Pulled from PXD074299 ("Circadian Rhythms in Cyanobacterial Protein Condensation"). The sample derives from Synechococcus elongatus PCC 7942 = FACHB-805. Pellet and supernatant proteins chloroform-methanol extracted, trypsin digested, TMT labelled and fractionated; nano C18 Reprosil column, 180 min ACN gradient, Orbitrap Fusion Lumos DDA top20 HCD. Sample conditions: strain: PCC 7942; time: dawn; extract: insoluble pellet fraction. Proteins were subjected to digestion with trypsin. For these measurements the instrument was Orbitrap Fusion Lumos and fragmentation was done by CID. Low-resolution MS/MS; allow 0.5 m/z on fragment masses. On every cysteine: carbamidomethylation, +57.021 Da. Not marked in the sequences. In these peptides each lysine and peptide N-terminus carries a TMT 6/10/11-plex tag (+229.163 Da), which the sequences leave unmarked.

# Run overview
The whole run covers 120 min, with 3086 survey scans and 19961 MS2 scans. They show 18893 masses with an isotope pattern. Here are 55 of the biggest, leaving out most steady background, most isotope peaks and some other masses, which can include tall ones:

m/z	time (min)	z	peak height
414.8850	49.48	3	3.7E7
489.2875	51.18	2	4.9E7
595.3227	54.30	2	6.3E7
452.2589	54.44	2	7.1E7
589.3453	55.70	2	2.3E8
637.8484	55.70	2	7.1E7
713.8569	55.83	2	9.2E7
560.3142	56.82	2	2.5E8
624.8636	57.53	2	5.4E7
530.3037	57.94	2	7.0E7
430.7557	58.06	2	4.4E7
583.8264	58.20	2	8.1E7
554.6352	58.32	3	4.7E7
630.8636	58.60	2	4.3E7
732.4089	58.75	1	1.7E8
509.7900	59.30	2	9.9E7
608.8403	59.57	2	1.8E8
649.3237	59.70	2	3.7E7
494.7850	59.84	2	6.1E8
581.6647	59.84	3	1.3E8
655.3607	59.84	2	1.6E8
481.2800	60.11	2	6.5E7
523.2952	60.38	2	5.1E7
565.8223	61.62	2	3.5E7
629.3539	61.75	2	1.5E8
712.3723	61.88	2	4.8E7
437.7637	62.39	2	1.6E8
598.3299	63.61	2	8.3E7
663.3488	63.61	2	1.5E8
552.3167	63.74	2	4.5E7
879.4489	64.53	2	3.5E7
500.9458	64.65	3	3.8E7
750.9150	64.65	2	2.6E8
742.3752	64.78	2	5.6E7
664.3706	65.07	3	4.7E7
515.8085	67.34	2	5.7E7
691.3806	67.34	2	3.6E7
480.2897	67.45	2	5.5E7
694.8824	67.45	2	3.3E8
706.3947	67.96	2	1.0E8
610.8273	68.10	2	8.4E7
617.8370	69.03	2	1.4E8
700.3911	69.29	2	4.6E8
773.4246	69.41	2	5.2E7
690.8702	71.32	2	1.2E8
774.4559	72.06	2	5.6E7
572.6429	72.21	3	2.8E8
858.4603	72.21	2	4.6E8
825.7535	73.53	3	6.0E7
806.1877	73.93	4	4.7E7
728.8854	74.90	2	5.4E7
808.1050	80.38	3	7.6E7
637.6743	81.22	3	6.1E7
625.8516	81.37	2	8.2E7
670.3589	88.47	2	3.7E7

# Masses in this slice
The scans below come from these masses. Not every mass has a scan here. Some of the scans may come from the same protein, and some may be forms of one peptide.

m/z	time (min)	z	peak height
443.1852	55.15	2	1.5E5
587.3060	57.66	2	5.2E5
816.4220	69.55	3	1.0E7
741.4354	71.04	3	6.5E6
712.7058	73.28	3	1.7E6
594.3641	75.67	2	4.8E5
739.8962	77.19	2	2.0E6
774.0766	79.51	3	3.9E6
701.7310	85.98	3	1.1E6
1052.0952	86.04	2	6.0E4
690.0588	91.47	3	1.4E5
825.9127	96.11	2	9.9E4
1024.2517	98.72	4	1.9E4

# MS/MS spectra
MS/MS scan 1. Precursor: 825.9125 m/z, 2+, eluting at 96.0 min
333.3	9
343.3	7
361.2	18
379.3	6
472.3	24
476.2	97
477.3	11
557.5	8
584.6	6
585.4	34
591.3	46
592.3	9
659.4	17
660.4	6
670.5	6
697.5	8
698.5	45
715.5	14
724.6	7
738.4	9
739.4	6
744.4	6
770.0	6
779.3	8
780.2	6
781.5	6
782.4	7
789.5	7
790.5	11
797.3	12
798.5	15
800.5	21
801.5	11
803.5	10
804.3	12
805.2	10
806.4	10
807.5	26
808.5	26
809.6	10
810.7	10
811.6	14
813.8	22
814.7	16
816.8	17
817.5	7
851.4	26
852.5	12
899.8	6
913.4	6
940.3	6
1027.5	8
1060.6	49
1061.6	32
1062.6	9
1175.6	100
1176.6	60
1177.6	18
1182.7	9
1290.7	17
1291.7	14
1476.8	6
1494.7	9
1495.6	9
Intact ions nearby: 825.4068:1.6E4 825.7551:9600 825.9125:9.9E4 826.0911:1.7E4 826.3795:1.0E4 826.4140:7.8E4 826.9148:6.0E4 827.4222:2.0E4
Proposed peptide: MN[Deamidated]DFLPYAFFR
Estimated confidence: very strong, 99%
Peak identities:
333.3	9	a1
343.3	7	n/a
361.2	18	b1
379.3	6	n/a
472.3	24	n/a
476.2	97	b2
477.3	11	b2 M+1
557.5	8	n/a
584.6	6	n/a
585.4	34	n/a
591.3	46	b3
592.3	9	b3 M+1
659.4	17	n/a
660.4	6	n/a
670.5	6	n/a
697.5	8	n/a
698.5	45	n/a
715.5	14	n/a
724.6	7	n/a
738.4	9	b4
739.4	6	b4 M+1
744.4	6	n/a
770.0	6	n/a
779.3	8	n/a
780.2	6	n/a
781.5	6	n/a
782.4	7	y6-H2O
789.5	7	n/a
790.5	11	n/a
797.3	12	n/a
798.5	15	n/a
800.5	21	y6
801.5	11	y6 M+1
803.5	10	n/a
804.3	12	n/a
805.2	10	n/a
806.4	10	n/a
807.5	26	n/a
808.5	26	n/a
809.6	10	n/a
810.7	10	n/a
811.6	14	n/a
813.8	22	n/a
814.7	16	n/a
816.8	17	parent-H2O 2+
817.5	7	n/a
851.4	26	b5
852.5	12	b5 M+1
899.8	6	n/a
913.4	6	y7
940.3	6	n/a
1027.5	8	n/a
1060.6	49	y8
1061.6	32	y8 M+1
1062.6	9	n/a
1175.6	100	y9
1176.6	60	y9 M+1
1177.6	18	n/a
1182.7	9	b8
1290.7	17	y10
1291.7	14	y10 M+1
1476.8	6	b10
1494.7	9	n/a
1495.6	9	n/a

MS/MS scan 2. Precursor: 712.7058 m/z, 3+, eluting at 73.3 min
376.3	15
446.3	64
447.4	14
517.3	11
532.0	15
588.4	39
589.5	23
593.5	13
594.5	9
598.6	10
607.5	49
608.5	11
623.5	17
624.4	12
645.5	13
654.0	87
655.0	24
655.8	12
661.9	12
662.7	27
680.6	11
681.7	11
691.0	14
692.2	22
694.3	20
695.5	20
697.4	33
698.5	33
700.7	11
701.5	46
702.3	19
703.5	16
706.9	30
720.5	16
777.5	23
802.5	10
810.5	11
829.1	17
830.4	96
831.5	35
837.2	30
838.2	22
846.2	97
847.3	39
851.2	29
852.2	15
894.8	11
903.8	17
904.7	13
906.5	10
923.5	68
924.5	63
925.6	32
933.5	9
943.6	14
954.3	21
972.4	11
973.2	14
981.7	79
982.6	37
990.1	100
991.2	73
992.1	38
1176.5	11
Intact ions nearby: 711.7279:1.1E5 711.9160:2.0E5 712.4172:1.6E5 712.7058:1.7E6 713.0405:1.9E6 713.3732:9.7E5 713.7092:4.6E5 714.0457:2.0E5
Proposed peptide: TDAAIELNRPENFFNR
Estimated confidence: very strong, 99%
Peak identities:
376.3	15	n/a
446.3	64	b2
447.4	14	b2 M+1
517.3	11	b3 or y12 3+
532.0	15	n/a
588.4	39	b4
589.5	23	n/a
593.5	13	n/a
594.5	9	n/a
598.6	10	n/a
607.5	49	b9 2+
608.5	11	n/a
623.5	17	n/a
624.4	12	n/a
645.5	13	n/a
654.0	87	y10 2+
655.0	24	n/a
655.8	12	n/a
661.9	12	n/a
662.7	27	n/a
680.6	11	n/a
681.7	11	n/a
691.0	14	n/a
692.2	22	n/a
694.3	20	n/a
695.5	20	n/a
697.4	33	y5
698.5	33	n/a
700.7	11	n/a
701.5	46	b5
702.3	19	b5 M+1
703.5	16	n/a
706.9	30	parent-H2O 3+
720.5	16	b11 2+
777.5	23	b12 2+
802.5	10	n/a
810.5	11	y13 2+
829.1	17	n/a
830.4	96	b6
831.5	35	b6 M+1
837.2	30	n/a
838.2	22	n/a
846.2	97	y14 2+
847.3	39	n/a
851.2	29	b13 2+
852.2	15	n/a
894.8	11	n/a
903.8	17	y15 2+
904.7	13	n/a
906.5	10	n/a
923.5	68	y7
924.5	63	n/a
925.6	32	n/a
933.5	9	n/a
943.6	14	b7
954.3	21	n/a
972.4	11	n/a
973.2	14	n/a
981.7	79	b15 2+
982.6	37	n/a
990.1	100	n/a
991.2	73	n/a
992.1	38	n/a
1176.5	11	n/a

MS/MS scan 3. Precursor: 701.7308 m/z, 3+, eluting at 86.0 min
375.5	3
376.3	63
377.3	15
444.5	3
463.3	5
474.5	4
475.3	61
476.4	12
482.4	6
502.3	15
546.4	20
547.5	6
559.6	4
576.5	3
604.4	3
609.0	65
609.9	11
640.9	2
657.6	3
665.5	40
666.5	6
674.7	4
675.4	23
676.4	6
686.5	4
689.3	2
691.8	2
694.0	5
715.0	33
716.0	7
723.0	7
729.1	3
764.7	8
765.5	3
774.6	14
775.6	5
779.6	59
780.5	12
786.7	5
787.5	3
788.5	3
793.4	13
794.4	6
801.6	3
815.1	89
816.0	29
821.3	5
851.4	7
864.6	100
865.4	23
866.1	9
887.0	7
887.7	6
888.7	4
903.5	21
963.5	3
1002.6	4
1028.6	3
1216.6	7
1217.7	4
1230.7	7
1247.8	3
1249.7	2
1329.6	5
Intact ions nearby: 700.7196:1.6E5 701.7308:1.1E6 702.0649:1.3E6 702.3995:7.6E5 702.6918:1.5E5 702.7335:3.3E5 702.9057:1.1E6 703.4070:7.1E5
Proposed peptide: ESM[Oxidation]AEPLNVIVEAVK
Estimated confidence: very strong, 99%
Peak identities:
375.5	3	n/a
376.3	63	y1
377.3	15	y1 M+1
444.5	3	n/a
463.3	5	n/a
474.5	4	n/a
475.3	61	y2
476.4	12	y2 M+1
482.4	6	n/a
502.3	15	b7 2+
546.4	20	y3
547.5	6	y3 M+1
559.6	4	n/a
576.5	3	n/a
604.4	3	n/a
609.0	65	b9 2+
609.9	11	n/a
640.9	2	n/a
657.6	3	n/a
665.5	40	b10 2+
666.5	6	n/a
674.7	4	n/a
675.4	23	y4
676.4	6	y4 M+1
686.5	4	n/a
689.3	2	n/a
691.8	2	n/a
694.0	5	n/a
715.0	33	b11 2+
716.0	7	n/a
723.0	7	n/a
729.1	3	n/a
764.7	8	n/a
765.5	3	n/a
774.6	14	y5
775.6	5	y5 M+1
779.6	59	b12 2+
780.5	12	n/a
786.7	5	n/a
787.5	3	n/a
788.5	3	n/a
793.4	13	b5
794.4	6	b5 M+1
801.6	3	n/a
815.1	89	b13 2+
816.0	29	n/a
821.3	5	n/a
851.4	7	n/a
864.6	100	b14 2+
865.4	23	n/a
866.1	9	n/a
887.0	7	n/a
887.7	6	y6
888.7	4	y6 M+1
903.5	21	n/a
963.5	3	n/a
1002.6	4	n/a
1028.6	3	n/a
1216.6	7	b9
1217.7	4	b9 M+1
1230.7	7	n/a
1247.8	3	n/a
1249.7	2	n/a
1329.6	5	b10

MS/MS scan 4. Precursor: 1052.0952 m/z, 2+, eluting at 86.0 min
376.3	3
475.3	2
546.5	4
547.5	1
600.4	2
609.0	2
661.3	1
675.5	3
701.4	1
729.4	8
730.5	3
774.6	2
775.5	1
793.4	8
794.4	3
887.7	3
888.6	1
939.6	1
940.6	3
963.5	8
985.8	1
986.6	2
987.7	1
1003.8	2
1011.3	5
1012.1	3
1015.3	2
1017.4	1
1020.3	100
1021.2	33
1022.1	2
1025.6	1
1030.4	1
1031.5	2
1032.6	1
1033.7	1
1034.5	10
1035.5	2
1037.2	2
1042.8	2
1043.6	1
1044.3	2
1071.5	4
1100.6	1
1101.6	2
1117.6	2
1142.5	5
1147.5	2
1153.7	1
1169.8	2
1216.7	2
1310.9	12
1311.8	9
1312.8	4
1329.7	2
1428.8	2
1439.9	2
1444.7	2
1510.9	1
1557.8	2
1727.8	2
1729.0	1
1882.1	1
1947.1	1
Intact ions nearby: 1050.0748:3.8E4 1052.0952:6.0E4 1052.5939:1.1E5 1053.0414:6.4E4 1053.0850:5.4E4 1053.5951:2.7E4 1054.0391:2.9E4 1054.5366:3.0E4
Same neutral mass as scan 3, at another charge and at about the same time. The peaks in common include that scan's b5, b10, y1, y3, y4, y5 and y6.
Proposed peptide: ESM[Oxidation]AEPLNVIVEAVK
Estimated confidence: very strong, 99%
Peak identities:
376.3	3	y1
475.3	2	n/a
546.5	4	y3
547.5	1	y3 M+1
600.4	2	n/a
609.0	2	n/a
661.3	1	n/a
675.5	3	y4
701.4	1	n/a
729.4	8	n/a
730.5	3	n/a
774.6	2	y5
775.5	1	n/a
793.4	8	b5
794.4	3	b5 M+1
887.7	3	y6
888.6	1	y6 M+1
939.6	1	n/a
940.6	3	n/a
963.5	8	n/a
985.8	1	n/a
986.6	2	n/a
987.7	1	n/a
1003.8	2	n/a
1011.3	5	n/a
1012.1	3	n/a
1015.3	2	n/a
1017.4	1	n/a
1020.3	100	n/a
1021.2	33	n/a
1022.1	2	n/a
1025.6	1	n/a
1030.4	1	n/a
1031.5	2	n/a
1032.6	1	n/a
1033.7	1	n/a
1034.5	10	n/a
1035.5	2	n/a
1037.2	2	n/a
1042.8	2	n/a
1043.6	1	n/a
1044.3	2	n/a
1071.5	4	n/a
1100.6	1	n/a
1101.6	2	n/a
1117.6	2	n/a
1142.5	5	n/a
1147.5	2	n/a
1153.7	1	n/a
1169.8	2	n/a
1216.7	2	n/a
1310.9	12	y10
1311.8	9	y10 M+1
1312.8	4	n/a
1329.7	2	b10
1428.8	2	n/a
1439.9	2	n/a
1444.7	2	n/a
1510.9	1	n/a
1557.8	2	n/a
1727.8	2	n/a
1729.0	1	n/a
1882.1	1	n/a
1947.1	1	n/a

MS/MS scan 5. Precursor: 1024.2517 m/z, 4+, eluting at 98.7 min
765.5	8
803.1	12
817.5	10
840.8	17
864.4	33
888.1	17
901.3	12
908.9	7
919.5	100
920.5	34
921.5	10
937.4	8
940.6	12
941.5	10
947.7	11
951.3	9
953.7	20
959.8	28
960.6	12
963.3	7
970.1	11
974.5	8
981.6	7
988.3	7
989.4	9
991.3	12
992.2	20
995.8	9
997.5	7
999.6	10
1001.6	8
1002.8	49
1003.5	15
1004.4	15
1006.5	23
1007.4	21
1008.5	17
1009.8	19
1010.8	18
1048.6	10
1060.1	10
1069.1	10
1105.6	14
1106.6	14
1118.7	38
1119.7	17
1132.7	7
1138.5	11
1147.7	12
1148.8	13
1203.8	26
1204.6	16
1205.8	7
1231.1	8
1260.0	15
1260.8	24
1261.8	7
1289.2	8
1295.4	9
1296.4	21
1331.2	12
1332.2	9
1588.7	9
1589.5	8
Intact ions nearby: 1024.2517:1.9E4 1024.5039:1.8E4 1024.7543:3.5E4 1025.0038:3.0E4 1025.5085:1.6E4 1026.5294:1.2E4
Proposed peptide: CYGWSLAHAQMVDMGEAVGIIAAQSIGEPGTQLTM[Oxidation]R
Estimated confidence: strong, 90%
Peak identities:
765.5	8	y6
803.1	12	n/a
817.5	10	b12 2+
840.8	17	n/a
864.4	33	n/a
888.1	17	n/a
901.3	12	n/a
908.9	7	n/a
919.5	100	y8
920.5	34	y8 M+1
921.5	10	n/a
937.4	8	n/a
940.6	12	b14 2+
941.5	10	n/a
947.7	11	n/a
951.3	9	n/a
953.7	20	n/a
959.8	28	n/a
960.6	12	n/a
963.3	7	n/a
970.1	11	n/a
974.5	8	n/a
981.6	7	n/a
988.3	7	n/a
989.4	9	n/a
991.3	12	n/a
992.2	20	n/a
995.8	9	n/a
997.5	7	n/a
999.6	10	n/a
1001.6	8	n/a
1002.8	49	n/a
1003.5	15	n/a
1004.4	15	n/a
1006.5	23	n/a
1007.4	21	n/a
1008.5	17	n/a
1009.8	19	n/a
1010.8	18	n/a
1048.6	10	y9
1060.1	10	n/a
1069.1	10	b17 2+
1105.6	14	y10
1106.6	14	n/a
1118.7	38	b18 2+
1119.7	17	n/a
1132.7	7	n/a
1138.5	11	n/a
1147.7	12	n/a
1148.8	13	n/a
1203.8	26	b20 2+
1204.6	16	n/a
1205.8	7	n/a
1231.1	8	y24 2+
1260.0	15	n/a
1260.8	24	n/a
1261.8	7	n/a
1289.2	8	n/a
1295.4	9	n/a
1296.4	21	n/a
1331.2	12	b23 2+
1332.2	9	n/a
1588.7	9	b28 2+
1589.5	8	n/a

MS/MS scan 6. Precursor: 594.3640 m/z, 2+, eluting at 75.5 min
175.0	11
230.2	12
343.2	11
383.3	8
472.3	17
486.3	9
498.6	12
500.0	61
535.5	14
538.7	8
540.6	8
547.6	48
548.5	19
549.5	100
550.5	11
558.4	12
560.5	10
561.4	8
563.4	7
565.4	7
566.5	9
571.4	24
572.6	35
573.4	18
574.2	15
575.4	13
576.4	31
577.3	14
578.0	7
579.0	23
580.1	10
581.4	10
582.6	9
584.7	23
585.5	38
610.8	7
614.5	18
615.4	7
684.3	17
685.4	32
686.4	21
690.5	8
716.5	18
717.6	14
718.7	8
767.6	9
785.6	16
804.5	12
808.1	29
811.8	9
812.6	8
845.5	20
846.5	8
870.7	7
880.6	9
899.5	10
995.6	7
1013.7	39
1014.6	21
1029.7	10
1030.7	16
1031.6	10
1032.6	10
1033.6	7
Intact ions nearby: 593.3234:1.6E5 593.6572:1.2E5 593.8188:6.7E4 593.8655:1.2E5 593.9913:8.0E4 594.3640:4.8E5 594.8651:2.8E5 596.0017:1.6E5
Proposed peptide: IEVLTIDR
Estimated confidence: very strong, 99%
Peak identities:
175.0	11	y1
230.2	12	n/a
343.2	11	b1
383.3	8	n/a
472.3	17	b2
486.3	9	y4-H2O
498.6	12	n/a
500.0	61	n/a
535.5	14	n/a
538.7	8	n/a
540.6	8	n/a
547.6	48	n/a
548.5	19	n/a
549.5	100	n/a
550.5	11	n/a
558.4	12	n/a
560.5	10	n/a
561.4	8	n/a
563.4	7	n/a
565.4	7	n/a
566.5	9	n/a
571.4	24	b3
572.6	35	n/a
573.4	18	n/a
574.2	15	n/a
575.4	13	n/a
576.4	31	n/a
577.3	14	n/a
578.0	7	n/a
579.0	23	n/a
580.1	10	n/a
581.4	10	n/a
582.6	9	n/a
584.7	23	n/a
585.5	38	parent-H2O 2+
610.8	7	n/a
614.5	18	n/a
615.4	7	n/a
684.3	17	b4
685.4	32	n/a
686.4	21	n/a
690.5	8	n/a
716.5	18	y6
717.6	14	n/a
718.7	8	n/a
767.6	9	b5-H2O
785.6	16	b5
804.5	12	n/a
808.1	29	n/a
811.8	9	n/a
812.6	8	n/a
845.5	20	y7
846.5	8	y7 M+1
870.7	7	a6
880.6	9	b6-H2O
899.5	10	n/a
995.6	7	b7-H2O
1013.7	39	b7
1014.6	21	b7 M+1
1029.7	10	n/a
1030.7	16	n/a
1031.6	10	n/a
1032.6	10	n/a
1033.6	7	n/a

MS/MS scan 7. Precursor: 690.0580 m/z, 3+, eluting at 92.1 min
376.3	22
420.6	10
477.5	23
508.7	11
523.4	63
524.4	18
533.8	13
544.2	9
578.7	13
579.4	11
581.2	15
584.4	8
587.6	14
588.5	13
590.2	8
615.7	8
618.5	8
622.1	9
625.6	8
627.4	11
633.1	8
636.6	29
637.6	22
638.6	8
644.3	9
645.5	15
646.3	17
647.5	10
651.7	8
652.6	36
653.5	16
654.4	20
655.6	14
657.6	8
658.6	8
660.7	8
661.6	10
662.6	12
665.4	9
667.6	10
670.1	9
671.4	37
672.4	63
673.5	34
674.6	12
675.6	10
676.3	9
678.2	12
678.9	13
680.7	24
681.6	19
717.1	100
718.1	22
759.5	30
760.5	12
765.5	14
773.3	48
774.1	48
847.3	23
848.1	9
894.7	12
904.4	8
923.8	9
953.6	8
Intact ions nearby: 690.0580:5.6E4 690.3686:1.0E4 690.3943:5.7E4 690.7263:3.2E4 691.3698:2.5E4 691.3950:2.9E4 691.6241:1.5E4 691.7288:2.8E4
Proposed peptide: FLHFELSAEEIFK
Estimated confidence: very strong, 99%
Peak identities:
376.3	22	y1
420.6	10	n/a
477.5	23	n/a
508.7	11	n/a
523.4	63	y2
524.4	18	y2 M+1
533.8	13	n/a
544.2	9	n/a
578.7	13	n/a
579.4	11	n/a
581.2	15	n/a
584.4	8	n/a
587.6	14	n/a
588.5	13	n/a
590.2	8	n/a
615.7	8	n/a
618.5	8	y3-H2O
622.1	9	n/a
625.6	8	n/a
627.4	11	b3
633.1	8	n/a
636.6	29	y3
637.6	22	n/a
638.6	8	n/a
644.3	9	n/a
645.5	15	n/a
646.3	17	n/a
647.5	10	n/a
651.7	8	n/a
652.6	36	b9 2+
653.5	16	n/a
654.4	20	n/a
655.6	14	n/a
657.6	8	n/a
658.6	8	n/a
660.7	8	n/a
661.6	10	n/a
662.6	12	n/a
665.4	9	n/a
667.6	10	n/a
670.1	9	n/a
671.4	37	n/a
672.4	63	n/a
673.5	34	n/a
674.6	12	n/a
675.6	10	n/a
676.3	9	n/a
678.2	12	n/a
678.9	13	n/a
680.7	24	n/a
681.6	19	n/a
717.1	100	b10 2+
718.1	22	n/a
759.5	30	n/a
760.5	12	n/a
765.5	14	y4
773.3	48	b11 2+
774.1	48	n/a
847.3	23	b12 2+
848.1	9	n/a
894.7	12	n/a
904.4	8	n/a
923.8	9	n/a
953.6	8	n/a

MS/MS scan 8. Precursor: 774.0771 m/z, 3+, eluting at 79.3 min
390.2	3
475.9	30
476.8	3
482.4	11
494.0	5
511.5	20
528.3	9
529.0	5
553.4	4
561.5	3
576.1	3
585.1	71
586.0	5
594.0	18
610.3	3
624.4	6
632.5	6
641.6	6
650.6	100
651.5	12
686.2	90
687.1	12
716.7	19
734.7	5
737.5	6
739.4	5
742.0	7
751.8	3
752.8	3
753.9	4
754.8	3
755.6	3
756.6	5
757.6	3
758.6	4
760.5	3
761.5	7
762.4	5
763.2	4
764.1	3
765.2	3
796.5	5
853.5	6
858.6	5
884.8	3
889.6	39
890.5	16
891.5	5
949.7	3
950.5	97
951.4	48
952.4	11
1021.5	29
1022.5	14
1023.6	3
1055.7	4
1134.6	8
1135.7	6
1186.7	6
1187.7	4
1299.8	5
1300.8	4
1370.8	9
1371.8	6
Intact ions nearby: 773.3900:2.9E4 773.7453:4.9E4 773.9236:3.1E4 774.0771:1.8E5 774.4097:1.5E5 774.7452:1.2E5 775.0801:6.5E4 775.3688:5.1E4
Proposed peptide: ALFAEQPSLIAPGGNAYTNR at M+1
Estimated confidence: moderate, 80%
Peak identities:
390.2	3	y3
475.9	30	n/a
476.8	3	n/a
482.4	11	n/a
494.0	5	n/a
511.5	20	n/a
528.3	9	n/a
529.0	5	n/a
553.4	4	y4
561.5	3	b3
576.1	3	n/a
585.1	71	n/a
586.0	5	n/a
594.0	18	b9 2+
610.3	3	n/a
624.4	6	y5
632.5	6	b4
641.6	6	n/a
650.6	100	b10 2+
651.5	12	n/a
686.2	90	b11 2+
687.1	12	n/a
716.7	19	n/a
734.7	5	b12 2+
737.5	6	n/a
739.4	5	n/a
742.0	7	n/a
751.8	3	n/a
752.8	3	n/a
753.9	4	n/a
754.8	3	n/a
755.6	3	n/a
756.6	5	n/a
757.6	3	n/a
758.6	4	n/a
760.5	3	n/a
761.5	7	b5
762.4	5	n/a
763.2	4	n/a
764.1	3	n/a
765.2	3	n/a
796.5	5	n/a
853.5	6	n/a
858.6	5	n/a
884.8	3	n/a
889.6	39	b6
890.5	16	b6 M+1
891.5	5	n/a
949.7	3	y9
950.5	97	n/a
951.4	48	n/a
952.4	11	n/a
1021.5	29	n/a
1022.5	14	n/a
1023.6	3	n/a
1055.7	4	b8-H2O
1134.6	8	n/a
1135.7	6	n/a
1186.7	6	b9
1187.7	4	b9 M+1
1299.8	5	b10
1300.8	4	b10 M+1
1370.8	9	b11
1371.8	6	b11 M+1

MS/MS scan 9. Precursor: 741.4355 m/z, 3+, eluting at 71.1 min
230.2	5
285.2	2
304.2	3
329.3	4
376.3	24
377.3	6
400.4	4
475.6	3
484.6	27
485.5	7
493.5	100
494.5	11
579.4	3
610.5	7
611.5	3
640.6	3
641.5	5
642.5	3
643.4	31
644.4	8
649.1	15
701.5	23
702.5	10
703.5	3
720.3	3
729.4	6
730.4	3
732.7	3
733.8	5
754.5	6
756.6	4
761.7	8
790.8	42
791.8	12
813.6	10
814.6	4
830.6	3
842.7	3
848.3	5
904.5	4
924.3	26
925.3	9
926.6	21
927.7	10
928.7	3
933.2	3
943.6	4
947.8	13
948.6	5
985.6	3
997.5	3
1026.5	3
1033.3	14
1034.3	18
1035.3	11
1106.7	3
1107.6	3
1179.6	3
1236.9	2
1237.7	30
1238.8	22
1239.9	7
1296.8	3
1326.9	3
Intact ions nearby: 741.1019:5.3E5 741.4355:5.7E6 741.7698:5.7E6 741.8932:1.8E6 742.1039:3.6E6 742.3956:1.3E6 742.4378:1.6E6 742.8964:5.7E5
Proposed peptide: VAQDLGIPVDQRPIDK
Estimated confidence: very strong, 99%
Peak identities:
230.2	5	n/a
285.2	2	n/a
304.2	3	n/a
329.3	4	b1
376.3	24	y1
377.3	6	y1 M+1
400.4	4	b2
475.6	3	n/a
484.6	27	n/a
485.5	7	n/a
493.5	100	y6 2+
494.5	11	n/a
579.4	3	n/a
610.5	7	b10-H2O 2+
611.5	3	n/a
640.6	3	n/a
641.5	5	n/a
642.5	3	n/a
643.4	31	b4
644.4	8	b4 M+1
649.1	15	y9 2+
701.5	23	y4
702.5	10	y4 M+1
703.5	3	n/a
720.3	3	n/a
729.4	6	n/a
730.4	3	n/a
732.7	3	n/a
733.8	5	n/a
754.5	6	n/a
756.6	4	b5
761.7	8	b12 2+
790.8	42	y12 2+
791.8	12	n/a
813.6	10	b6
814.6	4	b6 M+1
830.6	3	n/a
842.7	3	n/a
848.3	5	y13 2+
904.5	4	n/a
924.3	26	b15 2+
925.3	9	n/a
926.6	21	b7
927.7	10	b7 M+1
928.7	3	n/a
933.2	3	n/a
943.6	4	n/a
947.8	13	y15 2+
948.6	5	n/a
985.6	3	y6
997.5	3	n/a
1026.5	3	n/a
1033.3	14	n/a
1034.3	18	n/a
1035.3	11	n/a
1106.7	3	n/a
1107.6	3	n/a
1179.6	3	n/a
1236.9	2	n/a
1237.7	30	b10
1238.8	22	b10 M+1
1239.9	7	n/a
1296.8	3	y9
1326.9	3	n/a

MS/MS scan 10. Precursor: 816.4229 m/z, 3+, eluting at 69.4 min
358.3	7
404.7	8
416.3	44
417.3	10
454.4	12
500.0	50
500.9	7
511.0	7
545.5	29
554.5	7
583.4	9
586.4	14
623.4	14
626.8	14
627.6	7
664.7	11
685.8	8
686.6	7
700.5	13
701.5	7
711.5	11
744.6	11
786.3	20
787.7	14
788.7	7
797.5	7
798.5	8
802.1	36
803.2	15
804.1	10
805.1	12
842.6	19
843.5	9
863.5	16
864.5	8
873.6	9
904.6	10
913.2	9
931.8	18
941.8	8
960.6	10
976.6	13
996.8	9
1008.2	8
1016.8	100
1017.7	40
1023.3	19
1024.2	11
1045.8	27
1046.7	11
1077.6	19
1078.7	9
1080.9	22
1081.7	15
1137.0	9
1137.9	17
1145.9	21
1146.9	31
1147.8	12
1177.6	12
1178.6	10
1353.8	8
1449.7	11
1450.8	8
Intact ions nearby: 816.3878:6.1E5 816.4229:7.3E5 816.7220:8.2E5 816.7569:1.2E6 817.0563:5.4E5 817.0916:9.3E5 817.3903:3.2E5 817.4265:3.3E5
Proposed peptide: QVENYLTPCDRPITDQIR
Estimated confidence: very strong, 99%
Peak identities:
358.3	7	b1
404.7	8	n/a
416.3	44	y3
417.3	10	y3 M+1
454.4	12	n/a
500.0	50	y8 2+
500.9	7	n/a
511.0	7	n/a
545.5	29	n/a
554.5	7	n/a
583.4	9	y14 3+
586.4	14	b3
623.4	14	n/a
626.8	14	n/a
627.6	7	n/a
664.7	11	y16 3+
685.8	8	y11 2+
686.6	7	n/a
700.5	13	b4
701.5	7	b4 M+1
711.5	11	n/a
744.6	11	n/a
786.3	20	n/a
787.7	14	n/a
788.7	7	n/a
797.5	7	n/a
798.5	8	n/a
802.1	36	n/a
803.2	15	n/a
804.1	10	n/a
805.1	12	n/a
842.6	19	y7
843.5	9	y7 M+1
863.5	16	b5
864.5	8	b5 M+1
873.6	9	n/a
904.6	10	n/a
913.2	9	n/a
931.8	18	y15 2+
941.8	8	n/a
960.6	10	n/a
976.6	13	b6
996.8	9	n/a
1008.2	8	n/a
1016.8	100	b15 2+
1017.7	40	n/a
1023.3	19	n/a
1024.2	11	n/a
1045.8	27	y17 2+
1046.7	11	n/a
1077.6	19	b7
1078.7	9	b7 M+1
1080.9	22	b16 2+
1081.7	15	n/a
1137.0	9	b17 2+
1137.9	17	n/a
1145.9	21	n/a
1146.9	31	n/a
1147.8	12	n/a
1177.6	12	n/a
1178.6	10	n/a
1353.8	8	n/a
1449.7	11	b10
1450.8	8	b10 M+1

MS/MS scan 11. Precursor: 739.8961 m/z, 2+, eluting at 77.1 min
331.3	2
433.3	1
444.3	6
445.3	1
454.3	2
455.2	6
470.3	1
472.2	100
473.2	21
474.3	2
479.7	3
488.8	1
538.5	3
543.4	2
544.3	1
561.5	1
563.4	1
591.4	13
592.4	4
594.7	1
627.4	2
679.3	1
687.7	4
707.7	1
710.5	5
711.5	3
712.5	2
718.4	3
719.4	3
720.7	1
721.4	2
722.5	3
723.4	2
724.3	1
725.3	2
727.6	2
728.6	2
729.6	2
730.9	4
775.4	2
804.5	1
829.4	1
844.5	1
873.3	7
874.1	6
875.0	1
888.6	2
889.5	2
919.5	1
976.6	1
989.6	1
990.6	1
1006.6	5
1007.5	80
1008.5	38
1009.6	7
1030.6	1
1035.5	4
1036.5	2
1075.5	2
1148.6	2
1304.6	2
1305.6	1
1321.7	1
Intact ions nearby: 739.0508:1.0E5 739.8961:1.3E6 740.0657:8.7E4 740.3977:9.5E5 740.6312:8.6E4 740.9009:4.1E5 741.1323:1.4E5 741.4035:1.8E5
Proposed peptide: TIFFPGDPAER
Estimated confidence: very strong, 99%
Peak identities:
331.3	2	b1
433.3	1	n/a
444.3	6	b2
445.3	1	b2 M+1
454.3	2	y4-H2O
455.2	6	y4-NH3
470.3	1	n/a
472.2	100	y4
473.2	21	y4 M+1
474.3	2	n/a
479.7	3	n/a
488.8	1	n/a
538.5	3	n/a
543.4	2	n/a
544.3	1	n/a
561.5	1	n/a
563.4	1	n/a
591.4	13	b3
592.4	4	b3 M+1
594.7	1	n/a
627.4	2	y6-NH3
679.3	1	n/a
687.7	4	n/a
707.7	1	n/a
710.5	5	a4
711.5	3	n/a
712.5	2	n/a
718.4	3	n/a
719.4	3	n/a
720.7	1	n/a
721.4	2	n/a
722.5	3	n/a
723.4	2	n/a
724.3	1	n/a
725.3	2	n/a
727.6	2	n/a
728.6	2	n/a
729.6	2	n/a
730.9	4	parent-H2O 2+
775.4	2	n/a
804.5	1	n/a
829.4	1	n/a
844.5	1	n/a
873.3	7	n/a
874.1	6	n/a
875.0	1	n/a
888.6	2	y8
889.5	2	n/a
919.5	1	n/a
976.6	1	n/a
989.6	1	n/a
990.6	1	n/a
1006.6	5	n/a
1007.5	80	b7
1008.5	38	b7 M+1
1009.6	7	n/a
1030.6	1	n/a
1035.5	4	y9
1036.5	2	y9 M+1
1075.5	2	n/a
1148.6	2	n/a
1304.6	2	n/a
1305.6	1	n/a
1321.7	1	n/a

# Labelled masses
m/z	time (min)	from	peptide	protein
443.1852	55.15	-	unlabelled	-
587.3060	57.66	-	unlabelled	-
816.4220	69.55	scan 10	QVENYLTPCDRPITDQIR	ilvE
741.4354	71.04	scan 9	VAQDLGIPVDQRPIDK	ilvE
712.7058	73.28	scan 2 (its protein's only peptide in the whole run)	TDAAIELNRPENFFNR	ppk (rests on one peptide)
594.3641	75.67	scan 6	IEVLTIDR	Nitrogen regulatory protein P-II (Q31N63)
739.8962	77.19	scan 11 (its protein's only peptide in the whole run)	TIFFPGDPAER	ntcA (rests on one peptide)
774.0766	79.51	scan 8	ALFAEQPSLIAPGGNAYTNR at M+1 (uncertain)	cpcB1, if the peptide is right
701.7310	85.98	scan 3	ESM[Oxidation]AEPLNVIVEAVK	mreB
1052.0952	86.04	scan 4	ESM[Oxidation]AEPLNVIVEAVK	mreB
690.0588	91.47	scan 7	FLHFELSAEEIFK	ilvE
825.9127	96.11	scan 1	MN[Deamidated]DFLPYAFFR	ilvE
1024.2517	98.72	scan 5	CYGWSLAHAQMVDMGEAVGIIAAQSIGEPGTQLTM[Oxidation]R	rpoC2

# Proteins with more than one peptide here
- Scans 1, 7, 9 and 10: 4 peptides of Branched-chain-amino-acid aminotransferase (ilvE, Q31PG0). These scans cover residues 1-11, 69-81, 225-240 and 263-280 of its 304 residues.